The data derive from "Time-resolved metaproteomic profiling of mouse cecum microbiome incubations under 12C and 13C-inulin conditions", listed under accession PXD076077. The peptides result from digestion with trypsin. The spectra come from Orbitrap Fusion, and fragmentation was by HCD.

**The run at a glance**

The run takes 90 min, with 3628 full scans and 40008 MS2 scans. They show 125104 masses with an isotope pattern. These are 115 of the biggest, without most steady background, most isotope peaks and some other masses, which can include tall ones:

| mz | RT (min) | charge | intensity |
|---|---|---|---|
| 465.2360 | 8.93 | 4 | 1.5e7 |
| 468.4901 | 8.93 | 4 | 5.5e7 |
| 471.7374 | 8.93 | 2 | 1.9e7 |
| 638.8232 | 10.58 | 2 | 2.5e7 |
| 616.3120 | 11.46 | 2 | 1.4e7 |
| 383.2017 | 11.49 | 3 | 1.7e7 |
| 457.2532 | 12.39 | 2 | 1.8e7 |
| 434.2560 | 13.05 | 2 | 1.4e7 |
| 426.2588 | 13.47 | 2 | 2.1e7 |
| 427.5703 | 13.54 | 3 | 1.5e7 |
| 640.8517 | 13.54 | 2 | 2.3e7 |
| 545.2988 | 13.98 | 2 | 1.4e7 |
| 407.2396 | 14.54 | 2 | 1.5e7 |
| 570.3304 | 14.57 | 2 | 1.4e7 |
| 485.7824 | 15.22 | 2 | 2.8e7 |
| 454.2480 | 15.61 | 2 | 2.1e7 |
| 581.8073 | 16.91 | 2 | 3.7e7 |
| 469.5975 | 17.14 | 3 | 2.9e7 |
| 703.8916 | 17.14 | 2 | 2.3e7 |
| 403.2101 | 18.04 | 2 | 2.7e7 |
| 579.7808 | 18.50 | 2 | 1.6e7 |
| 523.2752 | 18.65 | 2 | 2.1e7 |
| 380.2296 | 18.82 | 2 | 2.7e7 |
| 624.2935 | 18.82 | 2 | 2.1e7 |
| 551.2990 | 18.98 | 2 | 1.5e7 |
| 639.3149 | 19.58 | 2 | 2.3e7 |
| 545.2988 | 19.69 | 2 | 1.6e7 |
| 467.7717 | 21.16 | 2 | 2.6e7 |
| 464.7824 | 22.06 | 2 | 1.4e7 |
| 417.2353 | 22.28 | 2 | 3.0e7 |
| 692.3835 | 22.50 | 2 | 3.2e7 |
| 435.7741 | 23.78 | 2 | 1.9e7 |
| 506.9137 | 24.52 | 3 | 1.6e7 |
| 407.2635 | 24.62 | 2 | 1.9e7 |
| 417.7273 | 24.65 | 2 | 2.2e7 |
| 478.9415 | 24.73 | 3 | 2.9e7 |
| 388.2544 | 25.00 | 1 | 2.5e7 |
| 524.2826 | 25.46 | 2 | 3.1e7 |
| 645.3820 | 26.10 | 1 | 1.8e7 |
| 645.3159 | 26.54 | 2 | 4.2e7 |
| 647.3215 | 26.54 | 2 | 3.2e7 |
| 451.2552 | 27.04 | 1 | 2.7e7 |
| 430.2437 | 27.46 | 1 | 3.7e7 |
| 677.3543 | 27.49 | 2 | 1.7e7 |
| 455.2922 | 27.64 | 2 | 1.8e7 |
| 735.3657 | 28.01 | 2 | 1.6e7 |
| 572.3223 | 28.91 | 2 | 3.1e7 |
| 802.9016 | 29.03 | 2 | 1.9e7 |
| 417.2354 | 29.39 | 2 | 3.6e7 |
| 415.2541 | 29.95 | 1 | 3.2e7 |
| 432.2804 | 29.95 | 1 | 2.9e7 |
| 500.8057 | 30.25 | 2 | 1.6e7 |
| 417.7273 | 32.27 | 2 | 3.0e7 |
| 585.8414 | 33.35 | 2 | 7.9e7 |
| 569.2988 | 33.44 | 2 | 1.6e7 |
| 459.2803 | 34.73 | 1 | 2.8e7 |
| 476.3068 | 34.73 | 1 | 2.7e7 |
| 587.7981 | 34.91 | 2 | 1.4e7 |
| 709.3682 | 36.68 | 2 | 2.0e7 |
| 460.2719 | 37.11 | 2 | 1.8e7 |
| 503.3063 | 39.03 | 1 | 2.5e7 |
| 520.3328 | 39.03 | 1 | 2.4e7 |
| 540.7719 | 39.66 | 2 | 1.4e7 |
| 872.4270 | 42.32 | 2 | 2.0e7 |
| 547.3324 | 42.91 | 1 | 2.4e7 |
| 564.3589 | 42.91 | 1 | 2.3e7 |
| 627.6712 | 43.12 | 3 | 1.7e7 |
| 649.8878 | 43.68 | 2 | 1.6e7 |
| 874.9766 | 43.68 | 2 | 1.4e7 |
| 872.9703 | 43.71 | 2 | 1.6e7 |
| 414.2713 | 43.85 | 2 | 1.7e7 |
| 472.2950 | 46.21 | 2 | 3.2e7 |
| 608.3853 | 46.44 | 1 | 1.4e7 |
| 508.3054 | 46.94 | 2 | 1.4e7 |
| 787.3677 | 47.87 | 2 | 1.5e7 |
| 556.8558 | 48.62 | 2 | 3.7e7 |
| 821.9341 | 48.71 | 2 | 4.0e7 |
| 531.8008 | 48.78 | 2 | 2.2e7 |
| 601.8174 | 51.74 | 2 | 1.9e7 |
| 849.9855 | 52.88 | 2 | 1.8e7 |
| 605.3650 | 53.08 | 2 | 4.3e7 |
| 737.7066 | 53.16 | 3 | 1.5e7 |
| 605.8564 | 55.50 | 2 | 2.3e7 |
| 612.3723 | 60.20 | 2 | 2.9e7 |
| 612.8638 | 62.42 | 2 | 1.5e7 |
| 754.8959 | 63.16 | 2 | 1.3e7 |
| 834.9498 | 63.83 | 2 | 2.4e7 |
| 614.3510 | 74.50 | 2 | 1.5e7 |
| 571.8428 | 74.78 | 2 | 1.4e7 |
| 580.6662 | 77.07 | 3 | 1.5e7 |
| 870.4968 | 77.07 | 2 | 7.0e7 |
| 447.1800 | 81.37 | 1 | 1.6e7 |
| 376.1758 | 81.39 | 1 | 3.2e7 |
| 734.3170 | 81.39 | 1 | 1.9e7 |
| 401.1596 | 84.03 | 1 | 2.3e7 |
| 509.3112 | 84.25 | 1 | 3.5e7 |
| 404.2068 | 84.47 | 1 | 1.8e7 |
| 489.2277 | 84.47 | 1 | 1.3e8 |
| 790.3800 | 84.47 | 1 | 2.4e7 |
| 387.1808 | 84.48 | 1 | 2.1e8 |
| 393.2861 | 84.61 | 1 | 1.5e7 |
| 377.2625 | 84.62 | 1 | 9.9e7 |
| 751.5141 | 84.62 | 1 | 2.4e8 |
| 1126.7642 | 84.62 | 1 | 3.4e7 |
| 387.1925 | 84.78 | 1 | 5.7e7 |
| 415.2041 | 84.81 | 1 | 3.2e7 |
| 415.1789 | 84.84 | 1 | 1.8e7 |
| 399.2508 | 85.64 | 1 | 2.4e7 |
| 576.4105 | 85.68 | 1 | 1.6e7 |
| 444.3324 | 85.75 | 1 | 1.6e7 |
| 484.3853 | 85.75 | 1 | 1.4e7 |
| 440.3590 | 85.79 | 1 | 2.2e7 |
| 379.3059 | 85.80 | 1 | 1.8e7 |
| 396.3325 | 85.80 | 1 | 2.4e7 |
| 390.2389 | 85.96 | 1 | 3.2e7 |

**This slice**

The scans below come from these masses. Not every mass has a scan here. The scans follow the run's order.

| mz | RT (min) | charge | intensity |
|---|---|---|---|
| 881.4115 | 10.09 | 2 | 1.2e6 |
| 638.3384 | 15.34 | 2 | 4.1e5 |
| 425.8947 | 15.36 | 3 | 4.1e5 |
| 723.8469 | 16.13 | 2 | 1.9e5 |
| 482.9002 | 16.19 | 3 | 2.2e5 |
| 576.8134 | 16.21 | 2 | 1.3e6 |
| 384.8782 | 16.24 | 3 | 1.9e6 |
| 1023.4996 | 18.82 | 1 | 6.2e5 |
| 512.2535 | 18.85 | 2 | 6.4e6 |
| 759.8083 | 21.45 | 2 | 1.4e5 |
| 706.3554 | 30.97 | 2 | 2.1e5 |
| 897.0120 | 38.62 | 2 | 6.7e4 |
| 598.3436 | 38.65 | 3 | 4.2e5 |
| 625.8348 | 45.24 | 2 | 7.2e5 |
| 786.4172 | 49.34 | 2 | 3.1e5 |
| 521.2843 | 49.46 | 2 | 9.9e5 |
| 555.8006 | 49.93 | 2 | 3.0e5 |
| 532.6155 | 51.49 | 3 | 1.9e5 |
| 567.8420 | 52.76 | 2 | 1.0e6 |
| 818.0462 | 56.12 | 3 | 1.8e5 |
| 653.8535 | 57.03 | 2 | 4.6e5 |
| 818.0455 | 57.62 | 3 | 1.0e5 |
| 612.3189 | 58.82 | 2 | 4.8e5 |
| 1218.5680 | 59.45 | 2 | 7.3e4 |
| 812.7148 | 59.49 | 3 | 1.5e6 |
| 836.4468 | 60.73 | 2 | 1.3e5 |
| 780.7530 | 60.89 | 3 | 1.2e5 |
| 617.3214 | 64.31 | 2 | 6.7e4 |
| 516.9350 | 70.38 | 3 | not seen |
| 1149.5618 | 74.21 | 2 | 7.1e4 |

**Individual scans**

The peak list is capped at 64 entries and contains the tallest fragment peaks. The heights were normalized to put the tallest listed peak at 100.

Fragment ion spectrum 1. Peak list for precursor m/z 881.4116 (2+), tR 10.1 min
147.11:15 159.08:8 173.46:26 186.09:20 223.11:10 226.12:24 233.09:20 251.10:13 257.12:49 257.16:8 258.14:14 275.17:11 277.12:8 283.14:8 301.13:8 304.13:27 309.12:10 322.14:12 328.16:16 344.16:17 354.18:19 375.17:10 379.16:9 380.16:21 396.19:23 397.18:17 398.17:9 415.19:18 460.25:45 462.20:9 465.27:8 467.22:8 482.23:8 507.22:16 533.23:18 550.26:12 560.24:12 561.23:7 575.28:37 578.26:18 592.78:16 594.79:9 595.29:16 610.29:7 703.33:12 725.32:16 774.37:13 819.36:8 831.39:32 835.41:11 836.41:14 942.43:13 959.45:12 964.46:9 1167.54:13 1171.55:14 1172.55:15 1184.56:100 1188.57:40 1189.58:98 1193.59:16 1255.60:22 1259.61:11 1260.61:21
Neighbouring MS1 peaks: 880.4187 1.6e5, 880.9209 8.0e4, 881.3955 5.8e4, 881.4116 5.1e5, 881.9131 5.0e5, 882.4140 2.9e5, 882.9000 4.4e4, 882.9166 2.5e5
Interpreted peaks: 147.11 (y1), 159.08 (SA internal), 186.09 (GQ internal), 223.11 (a2), 226.12 (PQ internal), 233.09 (b2-H2O), 251.10 (b2), 257.12 (QQ internal), 257.16 (y2-H2O), 258.14 (y2-NH3), 275.17 (y2), 304.13 (b3-H2O), 322.14 (b3), 328.16 (AGQA internal), 344.16 (SAGQ internal), 354.18 (PQQ internal), 379.16 (b4), 460.25 (y4), 482.23 (PQQGA internal), 507.22 (b5), 550.26 (a6), 560.24 (b6-H2O), 561.23 (b6-NH3), 575.28 (y5), 578.26 (b6), 592.78 (y11^2+), 610.29 (PQQGAQ internal), 703.33 (y6), 774.37 (y7), 831.39 (y8), 942.43 (y9-NH3), 959.45 (y9), 1167.54 (y11-NH3), 1184.56 (y11), 1255.60 (y12)
Proposed sequence: YSAGQAPQQGAQN(+0.98)GQQK
Conf.: near certain, 99%
Also possible: none in contention

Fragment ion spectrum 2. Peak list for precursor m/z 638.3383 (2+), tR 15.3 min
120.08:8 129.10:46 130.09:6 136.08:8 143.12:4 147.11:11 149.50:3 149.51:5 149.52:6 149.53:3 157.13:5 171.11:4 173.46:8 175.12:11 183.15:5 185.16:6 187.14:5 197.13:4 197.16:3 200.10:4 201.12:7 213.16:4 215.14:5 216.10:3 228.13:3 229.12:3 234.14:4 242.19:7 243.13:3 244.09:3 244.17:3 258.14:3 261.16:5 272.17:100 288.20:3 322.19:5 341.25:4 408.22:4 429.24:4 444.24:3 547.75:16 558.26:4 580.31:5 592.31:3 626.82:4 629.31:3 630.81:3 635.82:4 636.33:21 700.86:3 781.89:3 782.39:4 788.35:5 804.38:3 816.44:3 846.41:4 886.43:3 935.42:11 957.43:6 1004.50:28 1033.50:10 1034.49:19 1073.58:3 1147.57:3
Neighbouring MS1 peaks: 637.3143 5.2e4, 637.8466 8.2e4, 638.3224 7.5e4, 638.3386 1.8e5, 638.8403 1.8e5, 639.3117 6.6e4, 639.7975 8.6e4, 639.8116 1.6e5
Interpreted peaks: 120.08 (Imm-F), 175.12 (y1), 185.16 (IV-CO internal), 213.16 (IV internal), 242.19 (b2), 272.17 (y2), 341.25 (b3), 558.26 (y5), 788.35 (y7), 935.42 (y8), 1004.50 (b9), 1034.49 (y9), 1147.57 (y10)
Proposed sequence: KIVFTEGNDPR
Conf.: near certain, 99%
Also possible: none in contention

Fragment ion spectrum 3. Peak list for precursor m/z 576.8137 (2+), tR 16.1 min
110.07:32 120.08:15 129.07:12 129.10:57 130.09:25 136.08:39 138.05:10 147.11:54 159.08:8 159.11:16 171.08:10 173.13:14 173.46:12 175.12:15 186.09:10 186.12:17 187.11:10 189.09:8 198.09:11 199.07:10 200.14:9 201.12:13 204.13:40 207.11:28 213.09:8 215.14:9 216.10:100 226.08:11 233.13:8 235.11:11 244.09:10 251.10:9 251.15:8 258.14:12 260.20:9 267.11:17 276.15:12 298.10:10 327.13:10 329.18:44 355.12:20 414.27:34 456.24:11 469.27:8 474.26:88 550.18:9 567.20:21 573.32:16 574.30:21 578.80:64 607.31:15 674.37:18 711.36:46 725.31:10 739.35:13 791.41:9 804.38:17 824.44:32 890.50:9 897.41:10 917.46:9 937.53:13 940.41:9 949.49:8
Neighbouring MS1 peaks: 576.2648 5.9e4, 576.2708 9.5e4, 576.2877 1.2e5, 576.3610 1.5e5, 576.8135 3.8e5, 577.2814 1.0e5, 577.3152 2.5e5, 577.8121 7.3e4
Interpreted peaks: 110.07 (Imm-H), 129.10 (y1-H2O), 130.09 (y1-NH3), 147.11 (y1), 186.12 (y2-H2O), 187.11 (y2-NH3), 198.09 (b2-H2O), 199.07 (b2-NH3), 204.13 (y2), 216.10 (b2), 329.18 (b3), 414.27 (y4), 469.27 (y8^2+), 574.30 (y5), 711.36 (y6), 739.35 (b6), 824.44 (y7), 937.53 (y8), 949.49 (b8)
Proposed sequence: TNIIHC(+57.02)PIGK
Conf.: near certain, 99%
Also possible: none in contention

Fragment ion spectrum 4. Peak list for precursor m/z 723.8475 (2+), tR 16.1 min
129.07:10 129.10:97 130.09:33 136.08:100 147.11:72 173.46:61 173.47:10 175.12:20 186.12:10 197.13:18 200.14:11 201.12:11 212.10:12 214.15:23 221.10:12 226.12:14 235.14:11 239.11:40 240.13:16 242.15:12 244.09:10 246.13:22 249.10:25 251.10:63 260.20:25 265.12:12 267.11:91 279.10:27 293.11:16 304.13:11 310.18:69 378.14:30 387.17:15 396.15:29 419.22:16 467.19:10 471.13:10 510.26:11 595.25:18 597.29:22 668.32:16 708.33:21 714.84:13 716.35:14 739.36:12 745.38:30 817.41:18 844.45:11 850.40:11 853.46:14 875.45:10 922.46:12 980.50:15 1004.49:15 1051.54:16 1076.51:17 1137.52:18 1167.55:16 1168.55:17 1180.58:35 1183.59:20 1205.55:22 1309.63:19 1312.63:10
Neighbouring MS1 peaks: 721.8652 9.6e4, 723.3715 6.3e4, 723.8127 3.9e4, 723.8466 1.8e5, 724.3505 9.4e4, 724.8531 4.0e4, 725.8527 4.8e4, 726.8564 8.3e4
Interpreted peaks: 129.07 (AG internal), 129.10 (y1-H2O), 130.09 (y1-NH3), 136.08 (Imm-Y), 147.11 (y1), 239.11 (a2), 242.15 (GAL internal), 249.10 (b2-H2O), 265.12 (EY-CO internal), 267.11 (b2), 293.11 (EY internal), 310.18 (y2), 378.14 (b3-H2O), 396.15 (b3), 467.19 (b4), 510.26 (y4), 595.25 (b6), 597.29 (y5), 668.32 (y6), 708.33 (b7), 714.84 (parent-H2O^2+), 739.36 (y7), 850.40 (b9), 980.50 (y10), 1051.54 (y11), 1137.52 (b12), 1180.58 (y12), 1309.63 (y13)
Proposed sequence: HEEAGALAASAEYK
Conf.: near certain, 99%
Also possible: none in contention

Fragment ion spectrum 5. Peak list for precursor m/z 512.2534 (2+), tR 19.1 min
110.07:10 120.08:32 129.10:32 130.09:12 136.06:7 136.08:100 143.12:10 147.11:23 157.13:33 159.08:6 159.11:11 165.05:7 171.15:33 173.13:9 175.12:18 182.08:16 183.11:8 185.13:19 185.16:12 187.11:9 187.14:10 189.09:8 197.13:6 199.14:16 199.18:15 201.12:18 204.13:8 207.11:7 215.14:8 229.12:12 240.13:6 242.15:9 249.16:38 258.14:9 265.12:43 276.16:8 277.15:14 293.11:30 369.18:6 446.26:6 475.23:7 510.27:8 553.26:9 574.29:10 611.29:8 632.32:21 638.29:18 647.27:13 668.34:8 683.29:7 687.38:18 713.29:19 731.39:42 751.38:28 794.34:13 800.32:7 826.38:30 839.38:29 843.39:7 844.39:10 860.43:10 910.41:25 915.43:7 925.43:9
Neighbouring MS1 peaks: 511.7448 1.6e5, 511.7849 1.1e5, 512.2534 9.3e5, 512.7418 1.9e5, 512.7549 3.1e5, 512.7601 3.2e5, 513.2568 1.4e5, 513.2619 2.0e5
Interpreted peaks: 129.10 (y1-H2O), 130.09 (y1-NH3), 136.08 (Imm-Y), 147.11 (y1), 258.14 (y2-H2O), 265.12 (a2), 276.16 (y2), 293.11 (b2), 446.26 (y4), 632.32 (y6), 731.39 (y7), 860.43 (y8)
Proposed sequence: YEVGEGIEK
Conf.: very likely, 90%
Also possible: none in contention

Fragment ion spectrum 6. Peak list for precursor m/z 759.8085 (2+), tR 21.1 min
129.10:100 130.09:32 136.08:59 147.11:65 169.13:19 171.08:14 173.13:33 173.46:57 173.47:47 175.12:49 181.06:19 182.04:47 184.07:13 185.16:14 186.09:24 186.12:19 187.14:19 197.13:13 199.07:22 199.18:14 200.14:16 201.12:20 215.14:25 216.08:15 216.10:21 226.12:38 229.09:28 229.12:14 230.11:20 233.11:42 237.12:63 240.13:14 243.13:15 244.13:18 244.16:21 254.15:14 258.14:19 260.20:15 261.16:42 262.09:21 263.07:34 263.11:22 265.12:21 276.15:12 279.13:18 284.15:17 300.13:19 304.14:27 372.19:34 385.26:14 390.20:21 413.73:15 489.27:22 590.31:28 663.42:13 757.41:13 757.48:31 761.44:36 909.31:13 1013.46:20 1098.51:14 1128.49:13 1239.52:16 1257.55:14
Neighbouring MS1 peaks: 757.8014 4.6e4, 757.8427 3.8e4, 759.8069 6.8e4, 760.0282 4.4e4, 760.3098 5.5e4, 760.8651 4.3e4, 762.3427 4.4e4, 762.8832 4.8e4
Interpreted peaks: 129.10 (y1-H2O), 130.09 (y1-NH3), 147.11 (y1), 199.07 (b2-CH4SO), 244.13 (y2-NH3), 261.16 (y2), 263.07 (b2), 372.19 (y3-H2O), 390.20 (y3), 489.27 (y4), 590.31 (y5), 1013.46 (y8), 1128.49 (y9), 1239.52 (y10-NH3)
Proposed sequence: DM(+15.99)QDM(+15.99)EFTVENK
Conf.: near certain, 99%
Also possible: none in contention

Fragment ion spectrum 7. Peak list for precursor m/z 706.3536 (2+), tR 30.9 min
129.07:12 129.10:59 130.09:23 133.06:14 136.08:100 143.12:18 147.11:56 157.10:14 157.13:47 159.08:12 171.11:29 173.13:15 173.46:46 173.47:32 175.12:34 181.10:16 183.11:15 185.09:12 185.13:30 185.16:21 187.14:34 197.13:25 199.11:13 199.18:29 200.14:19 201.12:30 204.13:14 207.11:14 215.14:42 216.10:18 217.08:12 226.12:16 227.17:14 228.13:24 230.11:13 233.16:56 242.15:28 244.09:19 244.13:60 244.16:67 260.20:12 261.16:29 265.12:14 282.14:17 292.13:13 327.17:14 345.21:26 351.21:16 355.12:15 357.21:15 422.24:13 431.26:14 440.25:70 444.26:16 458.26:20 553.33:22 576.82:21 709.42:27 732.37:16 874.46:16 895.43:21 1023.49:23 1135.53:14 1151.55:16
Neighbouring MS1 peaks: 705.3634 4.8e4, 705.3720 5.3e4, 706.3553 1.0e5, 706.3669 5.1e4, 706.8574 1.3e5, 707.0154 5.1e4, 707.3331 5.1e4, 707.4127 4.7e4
Interpreted peaks: no ion series assigned
Proposed sequence: unknown

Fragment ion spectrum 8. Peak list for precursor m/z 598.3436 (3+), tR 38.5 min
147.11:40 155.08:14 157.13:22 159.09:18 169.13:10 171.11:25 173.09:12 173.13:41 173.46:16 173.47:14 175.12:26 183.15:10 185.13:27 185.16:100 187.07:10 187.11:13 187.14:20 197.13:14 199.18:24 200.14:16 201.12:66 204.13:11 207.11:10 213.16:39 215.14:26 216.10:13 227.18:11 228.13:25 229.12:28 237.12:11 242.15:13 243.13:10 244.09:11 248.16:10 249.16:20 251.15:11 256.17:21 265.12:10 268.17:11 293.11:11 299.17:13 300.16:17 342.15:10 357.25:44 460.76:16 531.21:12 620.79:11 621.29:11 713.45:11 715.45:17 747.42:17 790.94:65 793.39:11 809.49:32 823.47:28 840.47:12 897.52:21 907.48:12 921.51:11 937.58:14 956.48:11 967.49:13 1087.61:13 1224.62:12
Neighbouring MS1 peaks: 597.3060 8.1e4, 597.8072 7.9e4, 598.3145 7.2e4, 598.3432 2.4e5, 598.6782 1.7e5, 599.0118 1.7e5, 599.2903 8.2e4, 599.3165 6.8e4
Interpreted peaks: 147.11 (y1), 185.16 (a2), 213.16 (b2), 216.10 (SGA internal), 299.17 (NAL internal), 300.16 (ADI internal), 357.25 (y3), 747.42 (y15^2+), 790.94 (y16^2+), 809.49 (y8), 840.47 (y17^2+), 937.58 (y9)
Proposed sequence: IVSGAEADIKPGNALPLK
Conf.: very likely, 90%
Also possible: none in contention

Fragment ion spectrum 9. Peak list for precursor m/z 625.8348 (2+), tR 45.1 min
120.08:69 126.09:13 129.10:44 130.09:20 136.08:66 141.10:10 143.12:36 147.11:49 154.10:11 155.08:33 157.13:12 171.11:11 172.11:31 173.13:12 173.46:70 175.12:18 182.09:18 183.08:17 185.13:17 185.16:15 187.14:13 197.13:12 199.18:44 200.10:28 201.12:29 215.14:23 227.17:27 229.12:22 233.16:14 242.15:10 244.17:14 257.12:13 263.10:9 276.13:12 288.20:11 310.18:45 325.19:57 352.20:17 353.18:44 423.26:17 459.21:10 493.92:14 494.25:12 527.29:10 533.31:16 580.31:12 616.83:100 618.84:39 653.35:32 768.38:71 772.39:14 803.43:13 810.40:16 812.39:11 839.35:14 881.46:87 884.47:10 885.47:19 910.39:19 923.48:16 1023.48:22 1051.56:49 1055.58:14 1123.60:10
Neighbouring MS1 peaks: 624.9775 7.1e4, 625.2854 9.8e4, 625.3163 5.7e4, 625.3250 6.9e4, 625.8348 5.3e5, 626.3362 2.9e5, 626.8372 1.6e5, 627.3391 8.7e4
Interpreted peaks: 129.10 (y1-H2O), 130.09 (y1-NH3), 136.08 (Imm-Y), 143.12 (GL-CO internal), 147.11 (y1), 171.11 (GL internal), 172.11 (a2), 182.09 (b2-H2O), 183.08 (b2-NH3), 199.18 (LL-CO internal), 200.10 (b2), 201.12 (LD-CO internal), 227.17 (LL internal), 229.12 (LD internal), 242.15 (AGL internal), 257.12 (b3), 310.18 (y2), 352.20 (b4-H2O), 353.18 (b4-NH3), 423.26 (y3), 459.21 (LDTE internal), 580.31 (b6-H2O), 616.83 (parent-H2O^2+), 653.35 (y5), 768.38 (y6), 810.40 (b8-H2O), 881.46 (y7), 923.48 (b9-H2O), 1051.56 (y9)
Proposed sequence: QAGLLDTELYK
Conf.: near certain, 99%
Also possible: none in contention

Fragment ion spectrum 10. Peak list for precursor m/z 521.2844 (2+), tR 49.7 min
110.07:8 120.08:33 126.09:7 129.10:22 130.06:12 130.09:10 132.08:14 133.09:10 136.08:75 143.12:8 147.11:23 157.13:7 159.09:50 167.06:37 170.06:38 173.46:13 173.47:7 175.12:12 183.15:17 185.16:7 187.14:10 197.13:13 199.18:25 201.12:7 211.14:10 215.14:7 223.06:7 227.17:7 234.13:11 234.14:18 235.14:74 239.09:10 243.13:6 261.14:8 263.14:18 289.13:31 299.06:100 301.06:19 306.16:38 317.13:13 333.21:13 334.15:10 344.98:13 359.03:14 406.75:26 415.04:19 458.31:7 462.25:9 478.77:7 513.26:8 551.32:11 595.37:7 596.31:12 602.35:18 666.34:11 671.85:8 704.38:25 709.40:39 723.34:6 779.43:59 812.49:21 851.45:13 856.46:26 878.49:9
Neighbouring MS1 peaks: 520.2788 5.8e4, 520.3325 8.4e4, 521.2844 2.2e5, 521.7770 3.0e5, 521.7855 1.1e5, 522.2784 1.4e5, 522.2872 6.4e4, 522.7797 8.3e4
Interpreted peaks: 120.08 (Imm-F), 129.10 (y1-H2O), 130.09 (y1-NH3), 136.08 (Imm-Y), 147.11 (y1), 235.14 (a2), 263.14 (b2), 551.32 (y5), 666.34 (y6), 779.43 (y7), 878.49 (y8)
Proposed sequence: YVLDFSAVK
Conf.: near certain, 98%
Also possible: none in contention

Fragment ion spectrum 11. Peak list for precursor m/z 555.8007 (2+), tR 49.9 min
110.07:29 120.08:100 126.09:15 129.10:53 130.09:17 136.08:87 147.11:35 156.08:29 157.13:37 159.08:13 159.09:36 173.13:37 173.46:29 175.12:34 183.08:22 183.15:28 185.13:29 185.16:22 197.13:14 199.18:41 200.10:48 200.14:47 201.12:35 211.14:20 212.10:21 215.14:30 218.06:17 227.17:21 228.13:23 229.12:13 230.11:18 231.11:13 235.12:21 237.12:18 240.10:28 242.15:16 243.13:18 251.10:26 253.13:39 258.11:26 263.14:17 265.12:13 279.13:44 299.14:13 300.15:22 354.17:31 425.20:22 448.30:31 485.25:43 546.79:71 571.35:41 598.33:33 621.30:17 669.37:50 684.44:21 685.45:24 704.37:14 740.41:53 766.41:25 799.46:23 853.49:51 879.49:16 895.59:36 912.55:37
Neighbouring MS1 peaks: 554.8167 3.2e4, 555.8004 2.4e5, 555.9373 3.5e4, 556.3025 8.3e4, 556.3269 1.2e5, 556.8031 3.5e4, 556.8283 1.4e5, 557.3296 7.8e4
Interpreted peaks: 120.08 (Imm-F), 136.08 (Imm-Y), 175.12 (y1), 230.11 (a2), 240.10 (b2-H2O), 258.11 (b2), 354.17 (b3-NH3), 425.20 (b4-NH3), 485.25 (y3), 546.79 (parent-H2O^2+), 598.33 (y4), 669.37 (y5), 740.41 (y6), 853.49 (y7)
Proposed sequence: EQLAAIFYR
Conf.: near certain, 99%
Also possible: none in contention

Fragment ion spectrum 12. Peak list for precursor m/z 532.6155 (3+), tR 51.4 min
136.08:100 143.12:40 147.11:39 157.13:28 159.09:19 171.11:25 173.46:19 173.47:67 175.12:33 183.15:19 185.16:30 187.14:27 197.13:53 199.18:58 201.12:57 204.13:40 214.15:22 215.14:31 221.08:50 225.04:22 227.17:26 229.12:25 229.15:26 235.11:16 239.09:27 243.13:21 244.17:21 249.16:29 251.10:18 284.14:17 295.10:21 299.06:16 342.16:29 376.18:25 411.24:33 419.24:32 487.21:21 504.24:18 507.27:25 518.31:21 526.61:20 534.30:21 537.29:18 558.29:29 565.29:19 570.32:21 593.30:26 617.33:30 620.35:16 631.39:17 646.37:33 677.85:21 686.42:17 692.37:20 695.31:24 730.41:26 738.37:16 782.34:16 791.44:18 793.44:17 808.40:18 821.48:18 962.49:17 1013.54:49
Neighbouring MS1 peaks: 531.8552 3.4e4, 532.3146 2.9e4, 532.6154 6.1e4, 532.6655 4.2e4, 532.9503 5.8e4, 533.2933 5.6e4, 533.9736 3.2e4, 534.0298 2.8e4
Interpreted peaks: 147.11 (y1), 159.09 (Imm-W), 204.13 (y2), 214.15 (a2), 342.16 (FGH internal), 376.18 (y4), 487.21 (y5-NH3), 504.24 (y5), 507.27 (y9^2+), 526.61 (parent-H2O^3+), 565.29 (b5-H2O), 617.33 (y6), 677.85 (y12^2+), 730.41 (y7), 962.49 (b8-NH3), 1013.54 (y9)
Proposed sequence: QIFGHPWLLQGDGK
Conf.: near certain, 99%
Also possible: none in contention

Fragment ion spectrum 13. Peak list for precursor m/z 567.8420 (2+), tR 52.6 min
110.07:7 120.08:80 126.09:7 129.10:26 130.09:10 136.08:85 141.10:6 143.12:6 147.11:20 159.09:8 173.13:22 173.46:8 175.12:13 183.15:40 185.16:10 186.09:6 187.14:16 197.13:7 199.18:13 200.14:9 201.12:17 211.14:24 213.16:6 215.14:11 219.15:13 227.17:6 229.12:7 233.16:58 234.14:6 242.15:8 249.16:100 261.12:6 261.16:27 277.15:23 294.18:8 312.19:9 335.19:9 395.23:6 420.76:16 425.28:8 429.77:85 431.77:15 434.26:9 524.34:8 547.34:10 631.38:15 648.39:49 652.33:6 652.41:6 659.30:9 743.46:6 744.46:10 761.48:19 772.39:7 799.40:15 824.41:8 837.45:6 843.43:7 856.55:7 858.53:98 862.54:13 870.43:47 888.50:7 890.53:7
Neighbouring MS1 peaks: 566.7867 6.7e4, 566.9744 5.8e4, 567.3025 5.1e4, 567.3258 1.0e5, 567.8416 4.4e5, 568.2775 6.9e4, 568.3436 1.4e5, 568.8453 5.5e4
Interpreted peaks: 129.10 (y1-H2O), 130.09 (y1-NH3), 136.08 (Imm-Y), 147.11 (y1), 173.13 (VT-CO internal), 183.15 (PL-CO internal), 185.16 (LV-CO internal), 187.14 (LT-CO internal), 197.13 (LT-H2O internal), 201.12 (VT internal), 211.14 (PL internal), 213.16 (LV internal), 215.14 (LT internal), 234.14 (y2), 249.16 (a2), 261.12 (YP internal), 277.15 (b2), 294.18 (PLT-H2O internal), 312.19 (PLT internal), 335.19 (y3), 420.76 (y8-H2O^2+), 425.28 (PLTL internal), 429.77 (y8^2+), 434.26 (y4), 524.34 (PLTLV internal), 547.34 (y5), 648.39 (y6), 743.46 (y7-H2O), 761.48 (y7), 858.53 (y8)
Proposed sequence: LYPLTLVTSK
Conf.: near certain, 99%
Also possible: none in contention

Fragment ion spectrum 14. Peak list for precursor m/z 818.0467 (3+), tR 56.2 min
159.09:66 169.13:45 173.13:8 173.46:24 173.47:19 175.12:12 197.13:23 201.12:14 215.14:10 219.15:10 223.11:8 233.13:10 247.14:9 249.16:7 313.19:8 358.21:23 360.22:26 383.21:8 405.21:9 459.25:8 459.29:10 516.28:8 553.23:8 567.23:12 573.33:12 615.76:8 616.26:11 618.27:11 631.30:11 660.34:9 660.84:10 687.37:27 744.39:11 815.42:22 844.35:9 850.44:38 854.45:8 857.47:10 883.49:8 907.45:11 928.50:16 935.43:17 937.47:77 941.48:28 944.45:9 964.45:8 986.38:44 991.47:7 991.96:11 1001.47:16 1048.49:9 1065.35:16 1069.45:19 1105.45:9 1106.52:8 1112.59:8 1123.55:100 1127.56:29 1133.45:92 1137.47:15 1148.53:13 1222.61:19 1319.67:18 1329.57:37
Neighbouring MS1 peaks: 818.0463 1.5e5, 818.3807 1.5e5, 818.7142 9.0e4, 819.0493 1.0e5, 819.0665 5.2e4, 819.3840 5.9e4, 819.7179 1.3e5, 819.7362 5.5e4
Interpreted peaks: 159.09 (Imm-W), 197.13 (b2-CH4SO), 233.13 (a2), 313.19 (VGGV internal), 360.22 (y4), 383.21 (PVW internal), 459.29 (y5), 567.23 (b10^2+), 573.33 (y6), 615.76 (b11^2+), 616.26 (b11^2+ M+1), 660.34 (y12^2+), 660.84 (y12^2+ M+1), 687.37 (y7), 850.44 (y8), 937.47 (y9), 986.38 (b9), 1069.45 (b10-CH4SO), 1106.52 (y10-NH3), 1123.55 (y10), 1133.45 (b10), 1222.61 (y11), 1319.67 (y12), 1329.57 (b12)
Proposed sequence: M(+15.99)LGEHGDTEFPVWSYNNVGGVK
Conf.: very likely, 85%
Also possible: MLGEH(+15.99)GDTEFPVWSYNNVGGVK [long shot, 5%]
Positional isomers that this scan does not fully resolve.

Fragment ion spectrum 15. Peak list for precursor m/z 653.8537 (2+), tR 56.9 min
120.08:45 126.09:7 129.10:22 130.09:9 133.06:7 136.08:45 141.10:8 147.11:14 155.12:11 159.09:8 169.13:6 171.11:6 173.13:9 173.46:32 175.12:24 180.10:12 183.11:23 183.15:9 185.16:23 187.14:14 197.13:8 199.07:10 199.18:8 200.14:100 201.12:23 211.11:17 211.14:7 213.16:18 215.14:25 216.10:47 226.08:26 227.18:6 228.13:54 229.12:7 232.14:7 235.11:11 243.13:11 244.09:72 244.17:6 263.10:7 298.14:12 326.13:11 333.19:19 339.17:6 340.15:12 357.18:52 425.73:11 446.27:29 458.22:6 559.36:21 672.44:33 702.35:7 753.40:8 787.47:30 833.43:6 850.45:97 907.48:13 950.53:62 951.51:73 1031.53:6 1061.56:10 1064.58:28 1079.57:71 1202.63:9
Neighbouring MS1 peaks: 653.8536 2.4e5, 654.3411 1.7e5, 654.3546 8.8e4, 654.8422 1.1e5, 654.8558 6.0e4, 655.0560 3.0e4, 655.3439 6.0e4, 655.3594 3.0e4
Interpreted peaks: 136.08 (Imm-Y), 175.12 (y1), 187.14 (IT-CO internal), 197.13 (IT-H2O internal), 199.18 (LI-CO internal), 200.14 (a2), 201.12 (DL-CO internal), 211.11 (b2-NH3), 215.14 (IT internal), 227.18 (LI internal), 228.13 (b2), 229.12 (DL internal), 232.14 (y2), 243.13 (LE internal), 333.19 (y3), 339.17 (b3-H2O), 340.15 (b3-NH3), 357.18 (b3), 446.27 (y4), 559.36 (y5), 672.44 (y6), 787.47 (y7), 950.53 (y8), 1061.56 (y9-H2O), 1079.57 (y9)
Proposed sequence: NLEYDLIITGR
Conf.: near certain, 99%
Also possible: none in contention

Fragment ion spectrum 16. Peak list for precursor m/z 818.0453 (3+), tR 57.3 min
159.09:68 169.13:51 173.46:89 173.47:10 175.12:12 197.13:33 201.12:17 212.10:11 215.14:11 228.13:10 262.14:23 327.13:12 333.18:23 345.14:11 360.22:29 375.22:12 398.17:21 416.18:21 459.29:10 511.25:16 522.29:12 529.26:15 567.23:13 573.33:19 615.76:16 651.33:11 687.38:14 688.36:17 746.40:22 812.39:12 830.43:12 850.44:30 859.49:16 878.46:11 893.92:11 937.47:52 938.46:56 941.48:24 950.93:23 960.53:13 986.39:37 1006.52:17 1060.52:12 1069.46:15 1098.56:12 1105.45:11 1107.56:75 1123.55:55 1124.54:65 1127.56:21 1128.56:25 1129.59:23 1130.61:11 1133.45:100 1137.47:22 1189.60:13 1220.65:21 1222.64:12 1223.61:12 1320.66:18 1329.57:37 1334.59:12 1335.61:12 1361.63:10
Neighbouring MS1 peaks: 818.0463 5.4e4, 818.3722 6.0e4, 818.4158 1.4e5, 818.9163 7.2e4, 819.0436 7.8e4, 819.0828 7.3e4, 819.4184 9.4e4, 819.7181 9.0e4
Same precursor as scan 14. Shared peaks include scan 14's b12, y4, y5, y6, y7, y8, y9 and y10.
Interpreted peaks: 159.09 (Imm-W), 197.13 (b2-CH4SO), 360.22 (y4), 459.29 (y5), 567.23 (b10^2+), 573.33 (y6), 615.76 (b11^2+), 651.33 (y12-H2O^2+), 687.38 (y7), 850.44 (y8), 937.47 (y9), 986.39 (b9), 1069.46 (b10-CH4SO), 1123.55 (y10), 1133.45 (b10), 1329.57 (b12)
Proposed sequence: M(+15.99)LGEHGDTEFPVWSYNNVGGVK
Conf.: very likely, 85%
Also possible: MLGEH(+15.99)GDTEFPVWSYNNVGGVK [long shot, 5%]
Positional isomers that this scan does not fully resolve.

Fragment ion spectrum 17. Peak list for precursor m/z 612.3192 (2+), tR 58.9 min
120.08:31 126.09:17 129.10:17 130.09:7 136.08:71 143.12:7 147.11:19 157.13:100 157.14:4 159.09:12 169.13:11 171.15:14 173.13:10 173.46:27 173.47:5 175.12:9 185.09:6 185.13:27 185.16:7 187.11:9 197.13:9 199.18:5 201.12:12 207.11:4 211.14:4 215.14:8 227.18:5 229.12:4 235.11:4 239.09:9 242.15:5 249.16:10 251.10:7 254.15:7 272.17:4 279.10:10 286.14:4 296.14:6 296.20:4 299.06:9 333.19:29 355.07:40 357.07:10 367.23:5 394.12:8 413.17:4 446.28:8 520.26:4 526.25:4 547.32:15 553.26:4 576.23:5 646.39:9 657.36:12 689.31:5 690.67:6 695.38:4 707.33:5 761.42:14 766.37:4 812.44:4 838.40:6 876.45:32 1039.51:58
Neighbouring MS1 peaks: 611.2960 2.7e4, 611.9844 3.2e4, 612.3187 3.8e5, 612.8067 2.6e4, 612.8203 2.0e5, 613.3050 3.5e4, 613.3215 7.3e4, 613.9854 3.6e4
Interpreted peaks: no ion series assigned
Proposed sequence: not identified

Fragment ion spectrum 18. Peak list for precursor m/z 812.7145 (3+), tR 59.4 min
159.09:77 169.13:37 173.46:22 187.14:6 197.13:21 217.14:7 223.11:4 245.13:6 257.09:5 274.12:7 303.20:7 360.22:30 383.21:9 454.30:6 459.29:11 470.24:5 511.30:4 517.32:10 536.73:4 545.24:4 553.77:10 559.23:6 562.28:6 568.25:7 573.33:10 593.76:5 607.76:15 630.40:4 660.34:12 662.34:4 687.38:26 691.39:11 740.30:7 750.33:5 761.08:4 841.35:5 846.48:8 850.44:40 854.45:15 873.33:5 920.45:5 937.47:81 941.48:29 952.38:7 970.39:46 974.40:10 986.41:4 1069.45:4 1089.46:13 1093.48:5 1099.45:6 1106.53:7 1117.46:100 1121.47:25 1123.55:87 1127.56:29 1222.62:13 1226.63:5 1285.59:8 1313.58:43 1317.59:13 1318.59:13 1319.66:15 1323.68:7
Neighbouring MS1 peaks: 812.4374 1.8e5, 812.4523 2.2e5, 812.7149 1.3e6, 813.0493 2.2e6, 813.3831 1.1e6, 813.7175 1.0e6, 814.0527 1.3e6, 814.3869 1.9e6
Against scan 16, this peptide measures about 15.99 Da lighter. The peaks in common include that scan's y4, y5, y6, y7, y8, y9 and y10. Shifted by that mass, divided by the ion's charge: scan 16's b9 to 970.39, b10 to 1117.46, b10^2+ to 559.23, b11^2+ to 607.76, b12 to 1313.58.
Interpreted peaks: 159.09 (Imm-W), 169.13 (PV-CO internal), 197.13 (PV internal), 217.14 (a2), 245.13 (b2), 274.12 (WS internal), 303.20 (y3), 360.22 (y4), 383.21 (PVW internal), 459.29 (y5), 470.24 (PVWS internal), 553.77 (y10-NH3^2+), 559.23 (b10^2+), 562.28 (y10^2+), 568.25 (b5), 573.33 (y6), 607.76 (b11^2+), 660.34 (y12^2+), 687.38 (y7), 740.30 (b7), 750.33 (b13^2+), 841.35 (b8), 850.44 (y8), 920.45 (y9-NH3), 937.47 (y9), 952.38 (b9-H2O), 970.39 (b9), 1089.46 (a10), 1099.45 (b10-H2O), 1106.53 (y10-NH3), 1117.46 (b10), 1123.55 (y10), 1222.62 (y11), 1285.59 (a12), 1313.58 (b12)
Proposed sequence: MLGEHGDTEFPVWSYNNVGGVK
Conf.: near certain, 99%
Also possible: none in contention

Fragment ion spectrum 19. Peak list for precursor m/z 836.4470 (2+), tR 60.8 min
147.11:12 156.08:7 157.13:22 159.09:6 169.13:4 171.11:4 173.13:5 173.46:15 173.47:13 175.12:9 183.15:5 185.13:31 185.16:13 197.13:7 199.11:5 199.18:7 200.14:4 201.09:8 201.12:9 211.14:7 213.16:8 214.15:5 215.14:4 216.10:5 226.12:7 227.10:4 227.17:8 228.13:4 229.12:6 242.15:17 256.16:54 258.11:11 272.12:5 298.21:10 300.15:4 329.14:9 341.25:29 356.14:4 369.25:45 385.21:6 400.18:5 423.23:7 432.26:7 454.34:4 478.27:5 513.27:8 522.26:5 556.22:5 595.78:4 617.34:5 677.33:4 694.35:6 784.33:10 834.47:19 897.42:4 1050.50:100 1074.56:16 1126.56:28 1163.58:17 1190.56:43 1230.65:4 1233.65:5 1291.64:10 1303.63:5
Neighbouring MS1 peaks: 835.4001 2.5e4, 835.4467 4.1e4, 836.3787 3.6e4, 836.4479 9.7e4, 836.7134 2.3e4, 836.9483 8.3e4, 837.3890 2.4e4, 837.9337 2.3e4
Interpreted peaks: 147.11 (y1), 157.13 (a2), 185.13 (b2), 256.16 (b3), 298.21 (AII internal), 300.15 (AID internal), 341.25 (a4), 356.14 (PEE internal), 369.25 (b4), 522.26 (y4), 556.22 (PEEEA internal), 595.78 (y10^2+), 1126.56 (y10-CH4SO), 1190.56 (y10), 1303.63 (y11)
Proposed sequence: LAAIIPEEEAIDLM(+15.99)K
Conf.: very likely, 90%
Also possible: none in contention

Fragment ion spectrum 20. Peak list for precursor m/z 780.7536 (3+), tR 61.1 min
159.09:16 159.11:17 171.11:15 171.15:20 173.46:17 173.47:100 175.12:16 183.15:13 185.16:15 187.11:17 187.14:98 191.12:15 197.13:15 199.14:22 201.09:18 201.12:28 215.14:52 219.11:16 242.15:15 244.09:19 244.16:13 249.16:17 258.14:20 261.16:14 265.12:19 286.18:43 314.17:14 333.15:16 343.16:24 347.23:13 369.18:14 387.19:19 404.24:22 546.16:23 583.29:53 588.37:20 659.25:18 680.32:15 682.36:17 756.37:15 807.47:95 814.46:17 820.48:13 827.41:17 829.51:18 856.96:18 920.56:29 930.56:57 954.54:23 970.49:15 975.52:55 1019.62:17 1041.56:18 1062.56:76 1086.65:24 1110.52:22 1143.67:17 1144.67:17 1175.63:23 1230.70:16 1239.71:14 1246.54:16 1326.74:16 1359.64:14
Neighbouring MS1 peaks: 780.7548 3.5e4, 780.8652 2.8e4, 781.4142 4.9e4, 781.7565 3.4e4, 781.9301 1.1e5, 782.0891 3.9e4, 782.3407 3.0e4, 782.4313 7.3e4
Interpreted peaks: 187.14 (a2), 197.13 (b2-H2O), 215.14 (b2), 286.18 (b3), 314.17 (IAE internal), 343.16 (VQD internal), 387.19 (PTST internal), 404.24 (y7^2+), 807.47 (y7), 856.96 (y16^2+), 920.56 (y8), 1019.62 (y9), 1239.71 (y11), 1326.74 (y12)
Proposed sequence: TIAVQDPTSTSGYVLPIAELHK
Conf.: very likely, 90%
Also possible: none in contention

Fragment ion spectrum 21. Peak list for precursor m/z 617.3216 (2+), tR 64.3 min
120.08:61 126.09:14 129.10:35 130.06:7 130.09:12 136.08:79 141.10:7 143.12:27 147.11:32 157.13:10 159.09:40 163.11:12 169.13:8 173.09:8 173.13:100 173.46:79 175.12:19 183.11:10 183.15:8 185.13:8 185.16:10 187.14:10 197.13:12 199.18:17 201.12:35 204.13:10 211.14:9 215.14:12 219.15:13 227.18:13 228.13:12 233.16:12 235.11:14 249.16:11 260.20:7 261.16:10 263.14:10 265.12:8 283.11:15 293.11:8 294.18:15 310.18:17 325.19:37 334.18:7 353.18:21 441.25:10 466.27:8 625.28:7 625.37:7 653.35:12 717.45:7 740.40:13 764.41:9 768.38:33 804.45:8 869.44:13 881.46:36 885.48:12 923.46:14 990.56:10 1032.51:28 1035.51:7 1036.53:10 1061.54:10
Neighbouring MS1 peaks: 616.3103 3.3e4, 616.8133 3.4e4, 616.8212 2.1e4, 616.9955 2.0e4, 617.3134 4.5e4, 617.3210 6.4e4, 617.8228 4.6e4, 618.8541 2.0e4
Relative to scan 9, the neutral mass is about 17.03 Da lighter. The peaks in common include scan 9's y1, y2, y5, y6 and y7.
Interpreted peaks: 129.10 (y1-H2O), 130.09 (y1-NH3), 136.08 (Imm-Y), 147.11 (y1), 310.18 (y2), 325.19 (a4), 353.18 (b4), 466.27 (b5), 653.35 (y5), 768.38 (y6), 881.46 (y7)
Proposed sequence: (-17.03)-QAGLLDTELYK
Conf.: near certain, 99%
Also possible: none in contention

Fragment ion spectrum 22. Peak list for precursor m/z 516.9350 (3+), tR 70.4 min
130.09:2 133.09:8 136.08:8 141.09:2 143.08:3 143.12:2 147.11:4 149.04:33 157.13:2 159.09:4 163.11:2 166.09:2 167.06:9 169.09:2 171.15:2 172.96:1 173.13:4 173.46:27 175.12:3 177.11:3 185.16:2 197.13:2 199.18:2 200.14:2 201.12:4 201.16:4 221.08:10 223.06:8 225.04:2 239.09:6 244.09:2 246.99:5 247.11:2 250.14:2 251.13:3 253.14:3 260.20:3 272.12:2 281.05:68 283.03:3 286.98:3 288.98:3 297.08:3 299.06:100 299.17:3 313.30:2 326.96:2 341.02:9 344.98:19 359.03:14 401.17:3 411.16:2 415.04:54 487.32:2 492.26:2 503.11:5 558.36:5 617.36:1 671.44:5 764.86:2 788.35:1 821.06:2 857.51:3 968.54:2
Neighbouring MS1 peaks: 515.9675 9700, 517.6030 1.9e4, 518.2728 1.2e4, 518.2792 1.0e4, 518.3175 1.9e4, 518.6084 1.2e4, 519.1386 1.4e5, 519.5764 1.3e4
Interpreted peaks: 130.09 (y1-NH3), 136.08 (Imm-Y), 143.08 (b2), 147.11 (y1), 260.20 (y2), 272.12 (b3), 401.17 (b4), 487.32 (y4), 558.36 (y5), 671.44 (y6), 857.51 (y8), 968.54 (y9-NH3)
Proposed sequence: AAEEYQDALANLLK
Conf.: toss-up, 45%
Also possible: AAEEYQDALANILK [toss-up, 45%]
These differ only by I and L, which have the same mass.

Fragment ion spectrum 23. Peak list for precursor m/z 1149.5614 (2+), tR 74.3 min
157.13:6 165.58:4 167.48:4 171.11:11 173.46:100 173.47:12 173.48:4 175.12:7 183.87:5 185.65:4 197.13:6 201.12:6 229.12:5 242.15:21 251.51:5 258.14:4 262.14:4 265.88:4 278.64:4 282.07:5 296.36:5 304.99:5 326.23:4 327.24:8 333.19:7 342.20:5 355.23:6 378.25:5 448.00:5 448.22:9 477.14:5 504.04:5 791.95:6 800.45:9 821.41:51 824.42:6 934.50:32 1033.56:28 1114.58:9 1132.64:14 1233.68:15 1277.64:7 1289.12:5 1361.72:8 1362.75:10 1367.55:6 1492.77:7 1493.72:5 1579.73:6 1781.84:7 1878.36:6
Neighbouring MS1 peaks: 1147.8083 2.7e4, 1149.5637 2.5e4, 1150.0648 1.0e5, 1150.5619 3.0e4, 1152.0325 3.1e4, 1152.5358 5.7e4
Interpreted peaks: no ion series assigned
Proposed sequence: none found

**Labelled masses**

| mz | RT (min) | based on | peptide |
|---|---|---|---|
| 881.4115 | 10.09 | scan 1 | YSAGQAPQQGAQN(+0.98)GQQK |
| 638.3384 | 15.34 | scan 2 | KIVFTEGNDPR |
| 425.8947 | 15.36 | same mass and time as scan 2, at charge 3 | KIVFTEGNDPR |
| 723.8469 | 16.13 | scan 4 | HEEAGALAASAEYK |
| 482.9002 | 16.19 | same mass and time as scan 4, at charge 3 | HEEAGALAASAEYK |
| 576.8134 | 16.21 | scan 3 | TNIIHC(+57.02)PIGK |
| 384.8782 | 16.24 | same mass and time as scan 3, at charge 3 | TNIIHC(+57.02)PIGK |
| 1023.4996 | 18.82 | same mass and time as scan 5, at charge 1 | YEVGEGIEK |
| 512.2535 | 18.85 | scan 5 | YEVGEGIEK |
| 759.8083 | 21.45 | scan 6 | DM(+15.99)QDM(+15.99)EFTVENK |
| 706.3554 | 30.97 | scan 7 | not assigned |
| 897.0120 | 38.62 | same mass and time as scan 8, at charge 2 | IVSGAEADIKPGNALPLK |
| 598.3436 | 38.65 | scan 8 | IVSGAEADIKPGNALPLK |
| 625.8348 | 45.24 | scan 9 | QAGLLDTELYK |
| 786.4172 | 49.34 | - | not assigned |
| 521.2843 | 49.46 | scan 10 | YVLDFSAVK |
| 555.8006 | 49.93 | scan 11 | EQLAAIFYR |
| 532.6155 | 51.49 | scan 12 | QIFGHPWLLQGDGK |
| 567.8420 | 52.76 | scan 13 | LYPLTLVTSK |
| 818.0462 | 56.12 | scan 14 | M(+15.99)LGEHGDTEFPVWSYNNVGGVK (site uncertain) |
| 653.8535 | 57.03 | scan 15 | NLEYDLIITGR |
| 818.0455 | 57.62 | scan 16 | M(+15.99)LGEHGDTEFPVWSYNNVGGVK (site uncertain) |
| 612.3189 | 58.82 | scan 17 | not assigned |
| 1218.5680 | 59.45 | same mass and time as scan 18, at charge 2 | MLGEHGDTEFPVWSYNNVGGVK |
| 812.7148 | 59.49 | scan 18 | MLGEHGDTEFPVWSYNNVGGVK |
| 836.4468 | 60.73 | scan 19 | LAAIIPEEEAIDLM(+15.99)K |
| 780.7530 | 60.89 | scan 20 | TIAVQDPTSTSGYVLPIAELHK |
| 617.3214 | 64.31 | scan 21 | (-17.03)-QAGLLDTELYK |
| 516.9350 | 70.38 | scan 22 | AAEEYQDALANLLK (I or L uncertain) |
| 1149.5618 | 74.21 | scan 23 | not assigned |